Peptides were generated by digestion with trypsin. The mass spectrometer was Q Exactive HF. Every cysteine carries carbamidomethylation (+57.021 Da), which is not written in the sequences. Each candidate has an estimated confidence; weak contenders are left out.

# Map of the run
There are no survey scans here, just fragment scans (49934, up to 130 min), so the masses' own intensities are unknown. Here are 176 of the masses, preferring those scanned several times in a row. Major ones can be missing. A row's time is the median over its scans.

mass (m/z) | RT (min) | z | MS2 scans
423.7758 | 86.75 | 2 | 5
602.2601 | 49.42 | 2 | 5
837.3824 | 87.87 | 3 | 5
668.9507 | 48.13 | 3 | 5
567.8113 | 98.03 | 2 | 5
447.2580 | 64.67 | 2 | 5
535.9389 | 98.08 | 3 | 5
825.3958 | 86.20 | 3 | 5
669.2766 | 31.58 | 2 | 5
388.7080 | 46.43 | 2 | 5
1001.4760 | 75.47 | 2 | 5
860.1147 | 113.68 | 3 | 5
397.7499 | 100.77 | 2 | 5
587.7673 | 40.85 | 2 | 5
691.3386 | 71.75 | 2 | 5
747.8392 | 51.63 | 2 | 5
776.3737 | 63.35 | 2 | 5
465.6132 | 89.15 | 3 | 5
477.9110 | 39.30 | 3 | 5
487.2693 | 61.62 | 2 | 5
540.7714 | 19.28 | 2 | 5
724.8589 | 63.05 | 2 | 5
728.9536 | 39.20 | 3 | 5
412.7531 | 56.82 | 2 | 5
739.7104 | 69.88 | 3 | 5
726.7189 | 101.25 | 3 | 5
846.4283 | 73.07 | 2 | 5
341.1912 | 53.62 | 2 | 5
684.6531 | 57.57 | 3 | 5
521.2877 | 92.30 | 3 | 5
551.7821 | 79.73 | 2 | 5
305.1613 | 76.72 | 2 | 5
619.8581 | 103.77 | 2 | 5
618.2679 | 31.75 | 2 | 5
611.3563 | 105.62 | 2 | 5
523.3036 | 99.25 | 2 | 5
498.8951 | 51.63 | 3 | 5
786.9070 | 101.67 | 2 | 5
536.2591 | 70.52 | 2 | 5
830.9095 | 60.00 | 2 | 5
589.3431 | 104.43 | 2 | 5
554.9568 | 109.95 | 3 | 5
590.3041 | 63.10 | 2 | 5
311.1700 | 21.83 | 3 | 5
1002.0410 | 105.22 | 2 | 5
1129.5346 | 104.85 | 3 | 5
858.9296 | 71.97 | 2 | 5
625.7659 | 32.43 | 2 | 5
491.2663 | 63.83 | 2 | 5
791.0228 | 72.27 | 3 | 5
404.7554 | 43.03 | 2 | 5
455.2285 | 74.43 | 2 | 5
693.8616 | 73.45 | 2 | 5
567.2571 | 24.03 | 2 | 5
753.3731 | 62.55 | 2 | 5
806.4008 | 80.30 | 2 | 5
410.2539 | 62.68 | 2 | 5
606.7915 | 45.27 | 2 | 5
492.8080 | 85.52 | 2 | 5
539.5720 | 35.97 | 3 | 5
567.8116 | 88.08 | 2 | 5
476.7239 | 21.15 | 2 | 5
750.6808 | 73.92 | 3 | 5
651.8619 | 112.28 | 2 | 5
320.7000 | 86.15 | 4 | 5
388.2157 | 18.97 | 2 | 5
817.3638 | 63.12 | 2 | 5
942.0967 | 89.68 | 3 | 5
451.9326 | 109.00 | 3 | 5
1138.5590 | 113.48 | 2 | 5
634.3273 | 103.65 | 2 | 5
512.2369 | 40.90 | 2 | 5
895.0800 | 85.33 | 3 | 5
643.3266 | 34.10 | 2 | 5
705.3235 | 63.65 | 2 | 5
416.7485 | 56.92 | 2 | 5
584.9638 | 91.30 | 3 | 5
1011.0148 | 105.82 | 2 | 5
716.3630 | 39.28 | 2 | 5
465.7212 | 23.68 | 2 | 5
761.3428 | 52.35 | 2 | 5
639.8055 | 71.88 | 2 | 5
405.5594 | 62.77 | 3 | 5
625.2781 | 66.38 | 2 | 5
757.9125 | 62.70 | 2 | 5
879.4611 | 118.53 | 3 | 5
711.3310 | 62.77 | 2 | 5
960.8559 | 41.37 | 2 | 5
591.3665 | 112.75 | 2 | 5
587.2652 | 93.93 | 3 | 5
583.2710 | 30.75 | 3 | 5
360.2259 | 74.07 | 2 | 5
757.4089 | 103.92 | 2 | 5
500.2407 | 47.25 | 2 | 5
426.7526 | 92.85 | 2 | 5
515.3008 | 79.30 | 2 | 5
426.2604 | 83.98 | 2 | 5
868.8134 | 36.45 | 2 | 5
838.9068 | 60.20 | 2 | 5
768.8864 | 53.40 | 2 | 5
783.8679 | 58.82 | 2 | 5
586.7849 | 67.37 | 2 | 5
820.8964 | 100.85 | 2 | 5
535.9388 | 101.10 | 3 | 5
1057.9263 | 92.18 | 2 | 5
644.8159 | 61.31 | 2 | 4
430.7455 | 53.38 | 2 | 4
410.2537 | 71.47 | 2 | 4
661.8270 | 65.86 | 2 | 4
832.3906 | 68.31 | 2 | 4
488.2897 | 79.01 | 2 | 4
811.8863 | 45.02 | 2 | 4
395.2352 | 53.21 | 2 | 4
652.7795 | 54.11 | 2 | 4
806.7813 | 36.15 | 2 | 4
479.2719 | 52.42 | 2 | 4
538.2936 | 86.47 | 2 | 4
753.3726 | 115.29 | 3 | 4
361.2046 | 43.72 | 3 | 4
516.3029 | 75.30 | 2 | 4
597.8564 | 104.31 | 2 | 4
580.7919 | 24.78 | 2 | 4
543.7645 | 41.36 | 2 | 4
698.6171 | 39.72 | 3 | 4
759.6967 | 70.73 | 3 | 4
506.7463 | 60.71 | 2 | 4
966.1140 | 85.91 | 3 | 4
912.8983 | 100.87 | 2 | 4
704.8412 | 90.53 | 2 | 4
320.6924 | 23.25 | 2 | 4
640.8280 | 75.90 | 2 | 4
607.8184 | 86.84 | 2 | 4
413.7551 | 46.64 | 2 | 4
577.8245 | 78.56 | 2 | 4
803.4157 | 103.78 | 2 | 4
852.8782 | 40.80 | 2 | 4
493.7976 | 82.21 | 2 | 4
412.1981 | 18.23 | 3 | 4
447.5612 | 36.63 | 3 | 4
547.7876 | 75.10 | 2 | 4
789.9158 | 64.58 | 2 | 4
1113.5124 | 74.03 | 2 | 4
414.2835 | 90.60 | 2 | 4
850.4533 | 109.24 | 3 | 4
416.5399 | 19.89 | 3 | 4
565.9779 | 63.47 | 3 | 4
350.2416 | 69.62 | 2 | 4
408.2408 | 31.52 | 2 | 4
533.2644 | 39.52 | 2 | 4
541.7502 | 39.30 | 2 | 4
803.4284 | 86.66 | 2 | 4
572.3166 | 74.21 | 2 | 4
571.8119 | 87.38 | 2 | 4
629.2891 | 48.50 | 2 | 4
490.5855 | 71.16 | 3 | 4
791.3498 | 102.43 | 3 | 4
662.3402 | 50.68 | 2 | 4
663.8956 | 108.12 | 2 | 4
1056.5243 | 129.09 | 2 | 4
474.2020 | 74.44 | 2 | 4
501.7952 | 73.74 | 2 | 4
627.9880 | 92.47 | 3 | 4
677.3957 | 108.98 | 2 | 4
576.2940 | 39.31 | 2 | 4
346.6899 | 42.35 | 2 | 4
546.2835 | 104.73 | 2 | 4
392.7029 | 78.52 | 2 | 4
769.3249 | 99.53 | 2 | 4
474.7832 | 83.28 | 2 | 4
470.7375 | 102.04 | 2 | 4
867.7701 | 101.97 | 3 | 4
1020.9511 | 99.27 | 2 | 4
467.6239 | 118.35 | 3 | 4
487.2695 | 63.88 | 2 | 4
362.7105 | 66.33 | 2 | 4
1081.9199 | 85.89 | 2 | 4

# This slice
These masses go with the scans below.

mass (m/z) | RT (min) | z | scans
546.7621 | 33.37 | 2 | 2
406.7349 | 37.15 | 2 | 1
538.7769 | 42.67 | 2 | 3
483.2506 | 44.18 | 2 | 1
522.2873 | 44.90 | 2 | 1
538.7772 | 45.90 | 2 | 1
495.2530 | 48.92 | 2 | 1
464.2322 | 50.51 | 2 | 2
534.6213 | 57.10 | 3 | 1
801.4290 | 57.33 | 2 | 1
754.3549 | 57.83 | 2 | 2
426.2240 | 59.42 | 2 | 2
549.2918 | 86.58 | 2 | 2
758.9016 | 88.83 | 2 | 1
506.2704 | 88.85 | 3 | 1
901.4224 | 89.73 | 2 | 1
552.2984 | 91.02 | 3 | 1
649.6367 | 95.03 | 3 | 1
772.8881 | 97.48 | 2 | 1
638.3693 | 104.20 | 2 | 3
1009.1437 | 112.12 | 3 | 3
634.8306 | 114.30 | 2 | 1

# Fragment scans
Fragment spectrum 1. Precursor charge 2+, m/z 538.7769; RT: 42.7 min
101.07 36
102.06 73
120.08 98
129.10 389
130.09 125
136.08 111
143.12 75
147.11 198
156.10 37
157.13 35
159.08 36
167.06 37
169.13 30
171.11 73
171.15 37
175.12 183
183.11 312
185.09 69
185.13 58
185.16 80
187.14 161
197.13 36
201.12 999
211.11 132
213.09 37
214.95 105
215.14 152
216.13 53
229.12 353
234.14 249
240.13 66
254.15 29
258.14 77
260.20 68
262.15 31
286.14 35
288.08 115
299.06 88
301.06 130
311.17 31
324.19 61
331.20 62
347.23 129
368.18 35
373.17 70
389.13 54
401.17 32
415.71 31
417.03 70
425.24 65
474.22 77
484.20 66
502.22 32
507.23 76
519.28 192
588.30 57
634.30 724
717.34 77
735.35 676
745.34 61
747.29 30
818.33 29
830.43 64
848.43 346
Possible identities:
1) EVLTN[+0.9840]GDISK - near certain
Ions assigned: [(147.11, "y1"), (234.14, "y2"), (347.23, "y3"), (519.28, "y5"), (634.30, "y6"), (735.35, "y7"), (368.18, "y7(2+)"), (848.43, "y8"), (229.12, "b2"), (129.10, "y1-H2O"), (130.09, "y1-NH3"), (216.13, "y2-H2O"), (717.34, "y7-H2O"), (830.43, "y8-H2O"), (415.71, "y8-H2O(2+)"), (211.11, "b2-H2O"), (324.19, "b3-H2O"), (425.24, "b4-H2O"), (102.06, "a1"), (201.12, "a2"), (187.14, "int LT-CO"), (197.13, "int LT-H2O"), (215.14, "int LT"), (286.14, "int GDI"), (288.08, "int N[+0.9840]GD"), (373.17, "int GDIS"), (389.13, "int TN[+0.9840]GD"), (401.17, "int N[+0.9840]GDI")]

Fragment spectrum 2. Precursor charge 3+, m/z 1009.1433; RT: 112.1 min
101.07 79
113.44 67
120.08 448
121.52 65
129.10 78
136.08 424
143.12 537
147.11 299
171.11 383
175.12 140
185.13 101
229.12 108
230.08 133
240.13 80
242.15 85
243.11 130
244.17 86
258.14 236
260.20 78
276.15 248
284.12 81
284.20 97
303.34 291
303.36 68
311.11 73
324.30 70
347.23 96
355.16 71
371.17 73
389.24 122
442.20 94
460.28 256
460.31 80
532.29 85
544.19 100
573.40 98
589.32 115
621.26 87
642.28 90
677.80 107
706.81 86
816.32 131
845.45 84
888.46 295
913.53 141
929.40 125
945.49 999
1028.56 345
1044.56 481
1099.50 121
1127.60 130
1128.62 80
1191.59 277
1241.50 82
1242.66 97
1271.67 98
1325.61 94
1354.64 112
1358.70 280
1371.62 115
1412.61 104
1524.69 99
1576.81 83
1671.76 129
Possible identities:
1) GILN[+0.9840]GDYDHLPEQAFYM[+15.9949]VGGIEEAIEK - very likely
Ions assigned: [(147.11, "y1"), (276.15, "y2"), (389.24, "y3"), (460.28, "y4"), (589.32, "y5"), (888.46, "y8"), (945.49, "y9"), (1044.56, "y10"), (1191.59, "y11"), (1371.62, "y24(2+)"), (171.11, "b2"), (284.20, "b3"), (1099.50, "b10"), (1325.61, "b12"), (1524.69, "b14"), (1671.76, "b15"), (129.10, "y1-H2O"), (258.14, "y2-H2O"), (1127.60, "y11-CH4SO"), (143.12, "a2"), (185.13, "int AI"), (229.12, "int LN[+0.9840]"), (311.11, "int YM[+15.9949]"), (355.16, "int PEQ"), (101.07, "immonium Q"), (120.08, "immonium F"), (136.08, "immonium Y")]

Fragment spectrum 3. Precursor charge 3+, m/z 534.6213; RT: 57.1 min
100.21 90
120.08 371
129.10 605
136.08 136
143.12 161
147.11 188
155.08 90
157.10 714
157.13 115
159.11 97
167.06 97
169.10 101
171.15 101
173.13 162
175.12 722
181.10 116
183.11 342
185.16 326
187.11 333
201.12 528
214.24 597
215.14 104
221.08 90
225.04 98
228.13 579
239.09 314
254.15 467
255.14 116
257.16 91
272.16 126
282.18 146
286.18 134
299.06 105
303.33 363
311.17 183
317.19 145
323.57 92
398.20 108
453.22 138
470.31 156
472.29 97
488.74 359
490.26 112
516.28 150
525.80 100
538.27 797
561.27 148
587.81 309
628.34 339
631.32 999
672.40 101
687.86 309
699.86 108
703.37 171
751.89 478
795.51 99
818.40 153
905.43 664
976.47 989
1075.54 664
Possible identities:
1) VGALSVVASDKEEAAR - near certain
Ions assigned: [(175.12, "y1"), (317.19, "y3"), (703.37, "y6"), (818.40, "y7"), (905.43, "y8"), (453.22, "y8(2+)"), (976.47, "y9"), (488.74, "y9(2+)"), (1075.54, "y10"), (538.27, "y10(2+)"), (587.81, "y11(2+)"), (631.32, "y12(2+)"), (687.86, "y13(2+)"), (751.89, "y15(2+)"), (157.10, "b2"), (228.13, "b3"), (129.10, "a2"), (159.11, "int SV-CO"), (169.10, "int SV-H2O"), (173.13, "int LS-CO"), (183.11, "int LS-H2O"), (187.11, "int SV"), (201.12, "int LS"), (254.15, "int ALS-H2O"), (272.16, "int ALS"), (286.18, "int SVV")]

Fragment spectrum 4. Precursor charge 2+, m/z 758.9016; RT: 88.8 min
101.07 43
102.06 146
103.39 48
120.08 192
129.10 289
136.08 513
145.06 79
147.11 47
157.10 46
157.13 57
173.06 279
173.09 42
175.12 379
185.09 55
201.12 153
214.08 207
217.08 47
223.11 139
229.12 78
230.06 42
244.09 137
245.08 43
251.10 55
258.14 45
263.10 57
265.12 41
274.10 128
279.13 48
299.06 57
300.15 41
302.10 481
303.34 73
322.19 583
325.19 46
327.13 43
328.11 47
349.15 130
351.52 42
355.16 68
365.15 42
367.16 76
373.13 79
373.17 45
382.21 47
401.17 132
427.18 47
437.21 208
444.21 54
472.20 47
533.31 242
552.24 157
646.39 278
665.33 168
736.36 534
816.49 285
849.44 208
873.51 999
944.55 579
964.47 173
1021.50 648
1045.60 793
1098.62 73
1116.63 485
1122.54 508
Possible identities:
1) GDEVATAGGIIGTVTR - near certain
Ions assigned: [(175.12, "y1"), (533.31, "y5"), (646.39, "y6"), (816.49, "y8"), (873.51, "y9"), (944.55, "y10"), (1045.60, "y11"), (1116.63, "y12"), (173.06, "b2"), (302.10, "b3"), (401.17, "b4"), (472.20, "b5"), (1098.62, "y12-H2O"), (145.06, "a2"), (274.10, "a3"), (373.17, "a4"), (444.21, "a5"), (173.09, "int AT"), (201.12, "int TV"), (217.08, "int DE-CO"), (229.12, "int EV"), (245.08, "int DE"), (258.14, "int GTV"), (300.15, "int EVA"), (102.06, "immonium E")]

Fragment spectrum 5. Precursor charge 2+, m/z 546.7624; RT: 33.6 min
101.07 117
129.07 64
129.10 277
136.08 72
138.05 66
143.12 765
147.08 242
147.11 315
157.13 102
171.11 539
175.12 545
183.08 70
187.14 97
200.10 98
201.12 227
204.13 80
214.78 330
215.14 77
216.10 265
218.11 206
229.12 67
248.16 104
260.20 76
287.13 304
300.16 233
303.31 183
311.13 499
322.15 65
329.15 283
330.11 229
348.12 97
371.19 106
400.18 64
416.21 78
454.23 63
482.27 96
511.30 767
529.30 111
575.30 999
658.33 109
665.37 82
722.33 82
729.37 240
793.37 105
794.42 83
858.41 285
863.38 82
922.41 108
Possible identities:
1) AVEAM[+15.9949]PGVM[+15.9949]R - near certain
Ions assigned: [(175.12, "y1"), (322.15, "y2"), (575.30, "y5"), (722.33, "y6"), (793.37, "y7"), (922.41, "y8"), (171.11, "b2"), (300.16, "b3"), (371.19, "b4"), (511.30, "y5-CH4SO"), (658.33, "y6-CH4SO"), (729.37, "y7-CH4SO"), (858.41, "y8-CH4SO"), (454.23, "b5-CH4SO"), (143.12, "a2"), (330.11, "int EAM[+15.9949]-H2O"), (348.12, "int EAM[+15.9949]")]

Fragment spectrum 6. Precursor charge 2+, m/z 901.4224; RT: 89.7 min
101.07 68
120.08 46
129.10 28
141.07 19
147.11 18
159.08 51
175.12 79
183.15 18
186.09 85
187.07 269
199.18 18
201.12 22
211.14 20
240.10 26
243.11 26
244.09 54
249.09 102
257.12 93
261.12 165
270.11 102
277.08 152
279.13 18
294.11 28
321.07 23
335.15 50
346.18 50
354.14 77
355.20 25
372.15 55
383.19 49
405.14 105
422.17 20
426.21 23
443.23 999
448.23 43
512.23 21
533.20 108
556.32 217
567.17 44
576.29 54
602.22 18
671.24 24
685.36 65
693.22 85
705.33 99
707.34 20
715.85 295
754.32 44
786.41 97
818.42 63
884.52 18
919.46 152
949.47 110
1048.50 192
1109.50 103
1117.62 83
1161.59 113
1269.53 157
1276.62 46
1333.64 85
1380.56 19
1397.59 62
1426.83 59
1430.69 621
Possible identities:
1) GEGQPGDIETLEQLCR - near certain
Ions assigned: [(175.12, "y1"), (335.15, "y2"), (448.23, "y3"), (576.29, "y4"), (705.33, "y5"), (818.42, "y6"), (919.46, "y7"), (1048.50, "y8"), (1161.59, "y9"), (1276.62, "y10"), (1333.64, "y11"), (1430.69, "y12"), (715.85, "y12(2+)"), (187.07, "b2"), (244.09, "b3"), (372.15, "b4"), (707.34, "y12-NH3(2+)"), (354.14, "b4-H2O"), (159.08, "a2"), (186.09, "int GQ"), (270.11, "int PGD"), (383.19, "int PGDI"), (512.23, "int PGDIE"), (101.07, "immonium Q")]

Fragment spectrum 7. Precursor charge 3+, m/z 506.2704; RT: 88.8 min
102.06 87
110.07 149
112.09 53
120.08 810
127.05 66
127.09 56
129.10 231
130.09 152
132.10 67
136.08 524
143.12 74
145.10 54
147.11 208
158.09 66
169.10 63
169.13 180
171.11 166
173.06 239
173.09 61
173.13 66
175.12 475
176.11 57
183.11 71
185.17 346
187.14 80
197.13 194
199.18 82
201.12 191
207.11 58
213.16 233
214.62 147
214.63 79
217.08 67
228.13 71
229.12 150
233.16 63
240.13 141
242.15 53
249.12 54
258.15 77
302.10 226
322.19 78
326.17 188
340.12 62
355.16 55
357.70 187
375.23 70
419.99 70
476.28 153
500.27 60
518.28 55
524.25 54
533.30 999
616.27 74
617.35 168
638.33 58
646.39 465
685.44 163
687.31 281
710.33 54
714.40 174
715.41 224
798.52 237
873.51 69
Same neutral mass as scan 4, in a different charge state and at about the same time. The peaks in common include scan 4's b2, b3, y1, y5, y6 and y9.
Possible identities:
1) GDEVATAGGIIGTVTR - near certain
Ions assigned: [(175.12, "y1"), (375.23, "y3"), (476.28, "y4"), (533.30, "y5"), (646.39, "y6"), (873.51, "y9"), (173.06, "b2"), (302.10, "b3"), (158.09, "y1-NH3"), (500.27, "precursor-H2O(3+)"), (228.13, "int GGI"), (240.13, "int GTV-H2O"), (258.15, "int GTV"), (102.06, "immonium E"), (112.09, "immonium R-NH3")]
Likely co-fragmented peptide: YSDHIALPVEIEK, charge 3, m/z 505.27; its peaks: y1 147.11, y4 518.28, b5 616.27, y5 617.35, b6 687.31, y6 714.40

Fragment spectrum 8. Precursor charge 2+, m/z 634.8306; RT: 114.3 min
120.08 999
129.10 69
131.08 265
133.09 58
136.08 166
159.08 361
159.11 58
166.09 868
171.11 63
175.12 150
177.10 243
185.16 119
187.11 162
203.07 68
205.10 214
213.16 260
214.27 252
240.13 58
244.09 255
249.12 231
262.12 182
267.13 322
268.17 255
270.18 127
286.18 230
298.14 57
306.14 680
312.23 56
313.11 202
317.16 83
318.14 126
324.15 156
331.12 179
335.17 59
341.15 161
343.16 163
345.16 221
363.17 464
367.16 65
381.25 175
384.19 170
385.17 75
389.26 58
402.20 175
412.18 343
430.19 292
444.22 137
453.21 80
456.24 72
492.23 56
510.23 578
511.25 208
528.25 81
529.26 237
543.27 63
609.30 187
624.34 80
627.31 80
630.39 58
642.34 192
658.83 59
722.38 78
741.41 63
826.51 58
Possible identities:
1) AGDSVVLVGFGTF - near certain
Ions assigned: [(166.09, "y1"), (267.13, "y2"), (324.15, "y3"), (528.25, "y5"), (627.31, "y6"), (244.09, "b3"), (331.12, "b4"), (430.19, "b5"), (529.26, "b6"), (642.34, "b7"), (741.41, "b8"), (249.12, "y2-H2O"), (306.14, "y3-H2O"), (453.21, "y4-H2O"), (510.23, "y5-H2O"), (609.30, "y6-H2O"), (722.38, "y7-H2O"), (313.11, "b4-H2O"), (412.18, "b5-H2O"), (511.25, "b6-H2O"), (624.34, "b7-H2O"), (402.20, "a5"), (131.08, "int GT-CO"), (159.08, "int GT"), (159.11, "int SV-CO"), (177.10, "int GF-CO"), (185.16, "int VL-CO"), (187.11, "int SV"), (203.07, "int DS"), (205.10, "int GF"), (213.16, "int VL"), (262.12, "int GFG"), (268.17, "int SVV-H2O"), (270.18, "int LVG"), (286.18, "int SVV"), (312.23, "int VVL"), (363.17, "int GFGT"), (120.08, "immonium F")]

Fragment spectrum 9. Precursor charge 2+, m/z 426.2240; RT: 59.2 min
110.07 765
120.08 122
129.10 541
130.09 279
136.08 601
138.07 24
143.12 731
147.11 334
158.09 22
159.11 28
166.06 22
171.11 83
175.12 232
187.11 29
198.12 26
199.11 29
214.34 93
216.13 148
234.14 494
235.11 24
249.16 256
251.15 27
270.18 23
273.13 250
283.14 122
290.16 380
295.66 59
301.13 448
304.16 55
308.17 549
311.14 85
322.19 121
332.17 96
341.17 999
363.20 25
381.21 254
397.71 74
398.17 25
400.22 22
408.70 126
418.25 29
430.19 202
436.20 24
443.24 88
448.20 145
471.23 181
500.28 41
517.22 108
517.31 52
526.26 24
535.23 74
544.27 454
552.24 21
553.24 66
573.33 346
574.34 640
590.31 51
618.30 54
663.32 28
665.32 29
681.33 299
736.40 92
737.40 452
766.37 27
Possible identities:
1) GLHYFSK - near certain
Ions assigned: [(147.11, "y1"), (234.14, "y2"), (381.21, "y3"), (544.27, "y4"), (681.33, "y5"), (341.17, "y5(2+)"), (397.71, "y6(2+)"), (171.11, "b2"), (308.17, "b3"), (471.23, "b4"), (618.30, "b5"), (129.10, "y1-H2O"), (130.09, "y1-NH3"), (216.13, "y2-H2O"), (363.20, "y3-H2O"), (526.26, "y4-H2O"), (663.32, "y5-H2O"), (332.17, "y5-H2O(2+)"), (290.16, "b3-H2O"), (143.12, "a2"), (443.24, "a4"), (590.31, "a5"), (235.11, "int FS"), (251.15, "int LH"), (273.13, "int HY-CO"), (283.14, "int YF-CO"), (301.13, "int HY"), (311.14, "int YF"), (398.17, "int YFS"), (448.20, "int HYF"), (535.23, "int HYFS"), (110.07, "immonium H"), (120.08, "immonium F"), (136.08, "immonium Y")]

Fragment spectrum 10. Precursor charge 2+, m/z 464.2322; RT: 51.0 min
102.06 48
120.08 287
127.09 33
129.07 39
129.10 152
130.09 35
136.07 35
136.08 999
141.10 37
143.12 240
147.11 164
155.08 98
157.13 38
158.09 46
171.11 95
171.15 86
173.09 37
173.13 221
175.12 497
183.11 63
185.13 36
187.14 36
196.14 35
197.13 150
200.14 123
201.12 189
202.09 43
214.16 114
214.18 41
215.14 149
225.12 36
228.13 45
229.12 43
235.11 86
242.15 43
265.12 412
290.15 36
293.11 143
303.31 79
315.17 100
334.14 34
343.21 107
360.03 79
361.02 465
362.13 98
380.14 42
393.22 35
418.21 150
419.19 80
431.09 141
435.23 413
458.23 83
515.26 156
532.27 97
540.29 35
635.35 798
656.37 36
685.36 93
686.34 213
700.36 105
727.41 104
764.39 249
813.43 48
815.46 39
Possible identities:
1) YESIPYR - near certain
Ions assigned: [(175.12, "y1"), (435.23, "y3"), (635.35, "y5"), (764.39, "y6"), (293.11, "b2"), (380.14, "b3"), (158.09, "y1-NH3"), (418.21, "y3-NH3"), (362.13, "b3-H2O"), (265.12, "a2"), (173.13, "int SI-CO"), (183.11, "int SI-H2O"), (201.12, "int SI"), (102.06, "immonium E"), (136.08, "immonium Y")]

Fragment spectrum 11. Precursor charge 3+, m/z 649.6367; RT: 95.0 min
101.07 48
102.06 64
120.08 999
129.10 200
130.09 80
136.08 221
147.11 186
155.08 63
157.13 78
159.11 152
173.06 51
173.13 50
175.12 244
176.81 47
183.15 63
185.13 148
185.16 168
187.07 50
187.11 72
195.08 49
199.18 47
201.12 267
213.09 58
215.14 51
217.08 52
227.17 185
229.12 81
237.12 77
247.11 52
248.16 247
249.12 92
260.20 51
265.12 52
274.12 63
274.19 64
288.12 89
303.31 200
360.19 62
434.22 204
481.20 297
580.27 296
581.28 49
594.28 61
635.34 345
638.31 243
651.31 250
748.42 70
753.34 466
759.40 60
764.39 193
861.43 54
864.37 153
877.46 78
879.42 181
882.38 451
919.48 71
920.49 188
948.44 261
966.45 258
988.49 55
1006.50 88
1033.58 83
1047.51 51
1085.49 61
Possible identities:
1) DEVHVALDSVEDGFGETK - near certain
Ions assigned: [(147.11, "y1"), (248.16, "y2"), (434.22, "y4"), (638.31, "y6"), (753.34, "y7"), (882.38, "y8"), (481.20, "b4"), (580.27, "b5"), (651.31, "b6"), (764.39, "b7"), (879.42, "b8"), (966.45, "b9"), (129.10, "y1-H2O"), (130.09, "y1-NH3"), (864.37, "y8-H2O"), (948.44, "b9-H2O"), (1047.51, "b10-H2O"), (217.08, "a2"), (157.13, "int AL-CO"), (159.11, "int SV-CO"), (173.06, "int DG"), (185.13, "int AL"), (187.07, "int GE"), (187.11, "int SV"), (201.12, "int EV-CO"), (229.12, "int EV"), (288.12, "int GET"), (102.06, "immonium E"), (120.08, "immonium F")]

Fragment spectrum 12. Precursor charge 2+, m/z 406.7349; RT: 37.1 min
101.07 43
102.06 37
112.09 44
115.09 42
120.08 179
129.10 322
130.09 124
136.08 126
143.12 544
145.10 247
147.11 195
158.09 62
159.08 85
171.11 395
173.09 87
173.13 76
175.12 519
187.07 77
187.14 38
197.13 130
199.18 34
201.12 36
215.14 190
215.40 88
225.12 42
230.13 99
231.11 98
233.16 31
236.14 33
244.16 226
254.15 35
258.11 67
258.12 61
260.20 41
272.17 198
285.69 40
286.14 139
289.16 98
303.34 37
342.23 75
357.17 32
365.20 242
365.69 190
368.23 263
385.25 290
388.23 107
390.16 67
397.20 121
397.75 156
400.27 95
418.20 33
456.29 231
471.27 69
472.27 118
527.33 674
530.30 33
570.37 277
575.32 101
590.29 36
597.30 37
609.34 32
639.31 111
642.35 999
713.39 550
Possible identities:
1) VADAAPLR - near certain
Ions assigned: [(175.12, "y1"), (385.25, "y3"), (456.29, "y4"), (527.33, "y5"), (642.35, "y6"), (713.39, "y7"), (171.11, "b2"), (286.14, "b3"), (357.17, "b4"), (158.09, "y1-NH3"), (368.23, "y3-NH3"), (143.12, "a2"), (159.08, "int AD-CO"), (187.07, "int AD"), (258.11, "int ADA"), (112.09, "immonium R-NH3")]

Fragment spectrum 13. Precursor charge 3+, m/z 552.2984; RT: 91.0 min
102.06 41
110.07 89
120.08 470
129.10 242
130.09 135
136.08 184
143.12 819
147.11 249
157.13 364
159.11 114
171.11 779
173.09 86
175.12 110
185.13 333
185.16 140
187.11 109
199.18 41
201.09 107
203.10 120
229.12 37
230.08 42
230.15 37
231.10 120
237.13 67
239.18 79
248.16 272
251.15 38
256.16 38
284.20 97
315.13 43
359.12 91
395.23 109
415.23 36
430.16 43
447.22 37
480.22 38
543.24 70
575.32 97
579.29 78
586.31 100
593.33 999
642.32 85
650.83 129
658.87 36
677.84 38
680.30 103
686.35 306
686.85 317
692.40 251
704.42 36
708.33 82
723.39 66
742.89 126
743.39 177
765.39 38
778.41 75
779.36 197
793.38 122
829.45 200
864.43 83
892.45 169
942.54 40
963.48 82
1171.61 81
Possible identities:
1) VALAENDLHVPTFTK - near certain
Ions assigned: [(147.11, "y1"), (248.16, "y2"), (395.23, "y3"), (593.33, "y5"), (692.40, "y6"), (829.45, "y7"), (415.23, "y7(2+)"), (942.54, "y8"), (1171.61, "y10"), (586.31, "y10(2+)"), (650.83, "y11(2+)"), (686.35, "y12(2+)"), (742.89, "y13(2+)"), (778.41, "y14(2+)"), (171.11, "b2"), (284.20, "b3"), (963.48, "b9"), (129.10, "y1-H2O"), (130.09, "y1-NH3"), (230.15, "y2-H2O"), (575.32, "y5-H2O"), (677.84, "y12-NH3(2+)"), (143.12, "a2"), (157.13, "int AL-CO"), (173.09, "int AE-CO"), (185.13, "int AL"), (201.09, "int AE"), (229.12, "int DL"), (230.08, "int ND"), (237.13, "int HV"), (251.15, "int LH"), (256.16, "int ALA"), (315.13, "int AEN"), (359.12, "int END"), (430.16, "int AEND"), (447.22, "int PTFT"), (480.22, "int NDLH"), (102.06, "immonium E"), (110.07, "immonium H"), (120.08, "immonium F"), (686.85, "y12(2+) 13C"), (743.39, "y13(2+) 13C")]

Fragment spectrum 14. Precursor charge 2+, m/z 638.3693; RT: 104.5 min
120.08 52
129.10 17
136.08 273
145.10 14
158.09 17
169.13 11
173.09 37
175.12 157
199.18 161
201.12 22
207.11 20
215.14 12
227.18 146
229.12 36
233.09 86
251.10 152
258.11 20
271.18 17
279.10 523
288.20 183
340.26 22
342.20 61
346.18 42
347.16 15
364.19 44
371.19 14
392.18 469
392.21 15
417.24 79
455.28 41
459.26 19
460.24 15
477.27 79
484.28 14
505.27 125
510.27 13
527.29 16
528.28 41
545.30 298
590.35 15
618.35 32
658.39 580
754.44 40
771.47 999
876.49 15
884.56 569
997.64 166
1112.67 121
Possible identities:
1) YDIILIQEIR - near certain
Ions assigned: [(175.12, "y1"), (288.20, "y2"), (417.24, "y3"), (545.30, "y4"), (658.39, "y5"), (771.47, "y6"), (884.56, "y7"), (997.64, "y8"), (1112.67, "y9"), (279.10, "b2"), (392.18, "b3"), (505.27, "b4"), (618.35, "b5"), (158.09, "y1-NH3"), (271.18, "y2-NH3"), (527.29, "y4-H2O"), (528.28, "y4-NH3"), (754.44, "y6-NH3"), (251.10, "a2"), (364.19, "a3"), (477.27, "a4"), (590.35, "a5"), (199.18, "int II-CO"), (201.12, "int DI-CO"), (227.18, "int II"), (229.12, "int DI"), (258.11, "int QE"), (340.26, "int IIL"), (342.20, "int DII"), (371.19, "int IQE"), (455.28, "int DIIL"), (484.28, "int LIQE"), (136.08, "immonium Y")]

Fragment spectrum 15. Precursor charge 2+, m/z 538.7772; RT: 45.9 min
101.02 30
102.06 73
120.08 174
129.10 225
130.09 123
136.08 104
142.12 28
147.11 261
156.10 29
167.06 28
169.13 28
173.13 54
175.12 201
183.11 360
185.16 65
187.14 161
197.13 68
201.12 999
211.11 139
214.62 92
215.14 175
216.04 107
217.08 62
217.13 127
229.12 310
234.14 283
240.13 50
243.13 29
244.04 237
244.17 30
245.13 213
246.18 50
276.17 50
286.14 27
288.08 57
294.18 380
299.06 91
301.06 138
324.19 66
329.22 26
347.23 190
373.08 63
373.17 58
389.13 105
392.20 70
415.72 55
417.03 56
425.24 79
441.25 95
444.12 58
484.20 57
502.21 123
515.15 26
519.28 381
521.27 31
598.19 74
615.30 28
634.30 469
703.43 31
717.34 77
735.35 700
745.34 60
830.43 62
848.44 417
The same precursor as scan 1, but 3 min later. Shared peaks include that scan's b2, y1, y2, y3, y5, y6, y7 and y8.
Possible identities:
1) EVLTN[+0.9840]GDISK - near certain
Ions assigned: [(147.11, "y1"), (234.14, "y2"), (347.23, "y3"), (519.28, "y5"), (634.30, "y6"), (735.35, "y7"), (848.44, "y8"), (229.12, "b2"), (615.30, "b6"), (129.10, "y1-H2O"), (130.09, "y1-NH3"), (329.22, "y3-H2O"), (717.34, "y7-H2O"), (830.43, "y8-H2O"), (415.72, "y8-H2O(2+)"), (211.11, "b2-H2O"), (324.19, "b3-H2O"), (425.24, "b4-H2O"), (102.06, "a1"), (201.12, "a2"), (187.14, "int LT-CO"), (197.13, "int LT-H2O"), (215.14, "int LT"), (217.08, "int TN[+0.9840]"), (286.14, "int GDI"), (288.08, "int N[+0.9840]GD"), (373.17, "int GDIS"), (389.13, "int TN[+0.9840]GD")]

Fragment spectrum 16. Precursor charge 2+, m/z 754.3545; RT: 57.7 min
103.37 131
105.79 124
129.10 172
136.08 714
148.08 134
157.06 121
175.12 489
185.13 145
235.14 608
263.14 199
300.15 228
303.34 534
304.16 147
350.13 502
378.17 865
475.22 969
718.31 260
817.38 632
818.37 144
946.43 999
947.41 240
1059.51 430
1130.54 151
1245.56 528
Possible identities:
1) VYDALEVQN[+0.9840]GNER - very likely
Ions assigned: [(175.12, "y1"), (304.16, "y2"), (475.22, "y4"), (718.31, "y6"), (817.38, "y7"), (946.43, "y8"), (1059.51, "y9"), (1130.54, "y10"), (1245.56, "y11"), (263.14, "b2"), (378.17, "b3"), (235.14, "a2"), (185.13, "int AL"), (300.15, "int DAL"), (350.13, "int YDA"), (136.08, "immonium Y")]

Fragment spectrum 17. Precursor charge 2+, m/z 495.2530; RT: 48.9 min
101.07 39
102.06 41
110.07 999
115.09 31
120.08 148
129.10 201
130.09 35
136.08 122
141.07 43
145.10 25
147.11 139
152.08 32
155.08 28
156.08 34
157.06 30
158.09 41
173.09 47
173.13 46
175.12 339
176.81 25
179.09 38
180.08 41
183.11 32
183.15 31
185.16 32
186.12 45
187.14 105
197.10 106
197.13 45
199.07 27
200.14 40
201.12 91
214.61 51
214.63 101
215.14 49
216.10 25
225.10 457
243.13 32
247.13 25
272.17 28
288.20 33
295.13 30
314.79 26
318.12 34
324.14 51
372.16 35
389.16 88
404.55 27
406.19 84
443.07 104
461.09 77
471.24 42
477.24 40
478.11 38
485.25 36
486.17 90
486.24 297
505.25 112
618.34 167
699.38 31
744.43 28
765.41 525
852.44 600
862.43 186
Possible identities:
1) HSFLVACR - near certain
Ions assigned: [(175.12, "y1"), (406.19, "y3"), (505.25, "y4"), (618.34, "y5"), (765.41, "y6"), (852.44, "y7"), (225.10, "b2"), (372.16, "b3"), (485.25, "b4"), (243.13, "b4(2+)"), (158.09, "y1-NH3"), (318.12, "y2-NH3"), (389.16, "y3-NH3"), (197.10, "a2"), (486.24, "precursor-H2O(2+)"), (110.07, "immonium H"), (120.08, "immonium F")]

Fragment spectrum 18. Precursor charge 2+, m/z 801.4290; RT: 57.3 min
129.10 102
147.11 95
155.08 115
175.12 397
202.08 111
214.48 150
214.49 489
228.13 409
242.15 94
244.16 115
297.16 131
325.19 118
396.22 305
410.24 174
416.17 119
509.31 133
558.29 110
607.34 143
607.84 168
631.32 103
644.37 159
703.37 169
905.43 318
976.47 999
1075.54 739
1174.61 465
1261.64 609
The same neutral mass as scan 3, at another charge and at about the same time. Recurring here: scan 3's b3, y1, y6, y8, y9, y10 and y12(2+).
Possible identities:
1) VGALSVVASDKEEAAR - near certain
Ions assigned: [(175.12, "y1"), (703.37, "y6"), (905.43, "y8"), (976.47, "y9"), (1075.54, "y10"), (1174.61, "y11"), (1261.64, "y12"), (631.32, "y12(2+)"), (228.13, "b3"), (410.24, "b5-H2O"), (509.31, "b6-H2O"), (129.10, "a2"), (242.15, "int GAL")]

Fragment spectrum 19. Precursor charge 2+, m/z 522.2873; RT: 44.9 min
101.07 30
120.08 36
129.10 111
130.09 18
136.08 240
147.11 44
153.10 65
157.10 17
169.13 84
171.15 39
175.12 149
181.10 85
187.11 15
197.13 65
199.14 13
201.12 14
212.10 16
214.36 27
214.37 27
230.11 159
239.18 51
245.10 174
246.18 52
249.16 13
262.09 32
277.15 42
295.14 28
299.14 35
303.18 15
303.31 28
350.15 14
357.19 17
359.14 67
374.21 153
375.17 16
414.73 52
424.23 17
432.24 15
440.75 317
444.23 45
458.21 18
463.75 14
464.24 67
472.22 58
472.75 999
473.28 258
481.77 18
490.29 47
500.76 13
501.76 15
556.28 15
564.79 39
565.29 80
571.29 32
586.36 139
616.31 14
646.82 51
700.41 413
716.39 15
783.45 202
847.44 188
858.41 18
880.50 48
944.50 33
Possible identities:
1) VPM[+15.9949]NIVAQR - near certain
Ions assigned: [(175.12, "y1"), (303.18, "y2"), (374.21, "y3"), (473.28, "y4"), (586.36, "y5"), (700.41, "y6"), (847.44, "y7"), (424.23, "y7(2+)"), (944.50, "y8"), (472.75, "y8(2+)"), (197.13, "b2"), (458.21, "b4"), (571.29, "b5"), (357.19, "y3-NH3"), (783.45, "y7-CH4SO"), (880.50, "y8-CH4SO"), (440.75, "y8-CH4SO(2+)"), (464.24, "y8-NH3(2+)"), (169.13, "a2"), (490.29, "precursor-CH4SO(2+)"), (245.10, "int PM[+15.9949]"), (262.09, "int M[+15.9949]N"), (359.14, "int PM[+15.9949]N"), (375.17, "int M[+15.9949]NI"), (472.22, "int PM[+15.9949]NI"), (101.07, "immonium Q")]

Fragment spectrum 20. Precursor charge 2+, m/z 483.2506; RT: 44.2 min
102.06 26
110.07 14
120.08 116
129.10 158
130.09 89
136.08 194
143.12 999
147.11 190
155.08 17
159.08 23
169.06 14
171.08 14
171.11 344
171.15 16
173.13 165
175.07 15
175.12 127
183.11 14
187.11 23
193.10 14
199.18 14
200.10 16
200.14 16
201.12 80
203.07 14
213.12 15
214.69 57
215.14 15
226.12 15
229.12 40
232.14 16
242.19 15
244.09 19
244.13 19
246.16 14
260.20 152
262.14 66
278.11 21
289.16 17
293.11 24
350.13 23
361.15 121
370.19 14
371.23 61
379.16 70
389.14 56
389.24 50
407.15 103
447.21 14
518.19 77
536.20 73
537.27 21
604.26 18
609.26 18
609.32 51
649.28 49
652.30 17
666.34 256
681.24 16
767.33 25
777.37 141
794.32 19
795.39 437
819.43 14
Possible identities:
1) AVEGGYEIK - very likely
Ions assigned: [(147.11, "y1"), (260.20, "y2"), (389.24, "y3"), (609.32, "y5"), (666.34, "y6"), (795.39, "y7"), (171.11, "b2"), (129.10, "y1-H2O"), (130.09, "y1-NH3"), (242.19, "y2-H2O"), (371.23, "y3-H2O"), (777.37, "y7-H2O"), (143.12, "a2"), (201.12, "int VE-CO"), (229.12, "int VE"), (244.09, "int EGG"), (278.11, "int GGY"), (293.11, "int YE"), (350.13, "int GYE"), (407.15, "int EGGY"), (102.06, "immonium E"), (136.08, "immonium Y")]

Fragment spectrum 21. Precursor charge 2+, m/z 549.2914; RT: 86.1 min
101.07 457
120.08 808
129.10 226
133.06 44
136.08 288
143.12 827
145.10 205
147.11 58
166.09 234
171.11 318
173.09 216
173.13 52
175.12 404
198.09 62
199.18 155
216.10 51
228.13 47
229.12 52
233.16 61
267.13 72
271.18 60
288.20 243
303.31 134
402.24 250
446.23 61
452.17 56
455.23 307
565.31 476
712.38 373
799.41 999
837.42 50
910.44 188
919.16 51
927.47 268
Possible identities:
1) GLQSFYNLR - near certain
Ions assigned: [(175.12, "y1"), (288.20, "y2"), (402.24, "y3"), (565.31, "y4"), (712.38, "y5"), (799.41, "y6"), (927.47, "y7"), (171.11, "b2"), (910.44, "y7-NH3"), (455.23, "y7-H2O(2+)"), (143.12, "a2"), (271.18, "a3"), (198.09, "int QS-H2O"), (216.10, "int QS"), (228.13, "int NL"), (101.07, "immonium Q"), (120.08, "immonium F"), (136.08, "immonium Y")]

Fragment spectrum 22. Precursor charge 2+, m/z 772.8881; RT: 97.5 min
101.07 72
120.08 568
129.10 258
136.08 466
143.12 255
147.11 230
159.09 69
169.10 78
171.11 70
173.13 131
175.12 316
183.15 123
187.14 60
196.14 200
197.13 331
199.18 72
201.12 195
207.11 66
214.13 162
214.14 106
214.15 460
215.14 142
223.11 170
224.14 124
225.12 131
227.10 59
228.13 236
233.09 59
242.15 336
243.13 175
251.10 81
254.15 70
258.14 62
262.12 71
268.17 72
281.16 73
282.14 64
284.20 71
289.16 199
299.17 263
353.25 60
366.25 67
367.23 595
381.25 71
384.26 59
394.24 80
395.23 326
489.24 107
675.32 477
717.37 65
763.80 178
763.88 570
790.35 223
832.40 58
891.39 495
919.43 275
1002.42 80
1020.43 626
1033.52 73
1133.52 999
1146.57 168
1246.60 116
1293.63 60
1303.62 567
Possible identities:
1) QLGILETDWAENR - near certain
Ions assigned: [(175.12, "y1"), (289.16, "y2"), (489.24, "y4"), (675.32, "y5"), (790.35, "y6"), (891.39, "y7"), (1020.43, "y8"), (1133.52, "y9"), (1246.60, "y10"), (1303.62, "y11"), (242.15, "b2"), (299.17, "b3"), (1002.42, "y8-H2O"), (224.14, "b2-H2O"), (225.12, "b2-NH3"), (281.16, "b3-H2O"), (282.14, "b3-NH3"), (394.24, "b4-H2O"), (395.23, "b4-NH3"), (101.07, "a1"), (214.15, "a2"), (763.88, "precursor-H2O(2+)"), (143.12, "int LG-CO"), (171.11, "int LG"), (215.14, "int LE-CO"), (243.13, "int LE"), (284.20, "int LGI"), (159.09, "immonium W")]
Likely co-fragmented peptide: YSFNLSDAADAIEK, charge 2, m/z 772.37; its peaks: y1 147.11, b2 251.10, y7 717.37, y8 832.40, y9 919.43, y11 1146.57, y12 1293.63

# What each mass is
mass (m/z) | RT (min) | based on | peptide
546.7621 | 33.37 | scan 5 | AVEAM[+15.9949]PGVM[+15.9949]R
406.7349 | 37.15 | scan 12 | VADAAPLR
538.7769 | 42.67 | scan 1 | EVLTN[+0.9840]GDISK
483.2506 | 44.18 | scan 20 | AVEGGYEIK
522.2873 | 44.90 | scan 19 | VPM[+15.9949]NIVAQR
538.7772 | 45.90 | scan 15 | EVLTN[+0.9840]GDISK
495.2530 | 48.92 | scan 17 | HSFLVACR
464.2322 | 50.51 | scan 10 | YESIPYR
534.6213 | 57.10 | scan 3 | VGALSVVASDKEEAAR
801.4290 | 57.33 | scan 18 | VGALSVVASDKEEAAR
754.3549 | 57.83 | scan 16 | VYDALEVQN[+0.9840]GNER
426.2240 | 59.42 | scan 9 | GLHYFSK
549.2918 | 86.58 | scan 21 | GLQSFYNLR
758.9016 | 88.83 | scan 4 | GDEVATAGGIIGTVTR
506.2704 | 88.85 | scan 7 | GDEVATAGGIIGTVTR
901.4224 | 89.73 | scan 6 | GEGQPGDIETLEQLCR
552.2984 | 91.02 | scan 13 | VALAENDLHVPTFTK
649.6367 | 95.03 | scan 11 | DEVHVALDSVEDGFGETK
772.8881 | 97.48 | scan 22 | QLGILETDWAENR
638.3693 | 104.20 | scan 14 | YDIILIQEIR
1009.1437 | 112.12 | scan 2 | GILN[+0.9840]GDYDHLPEQAFYM[+15.9949]VGGIEEAIEK
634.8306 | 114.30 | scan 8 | AGDSVVLVGFGTF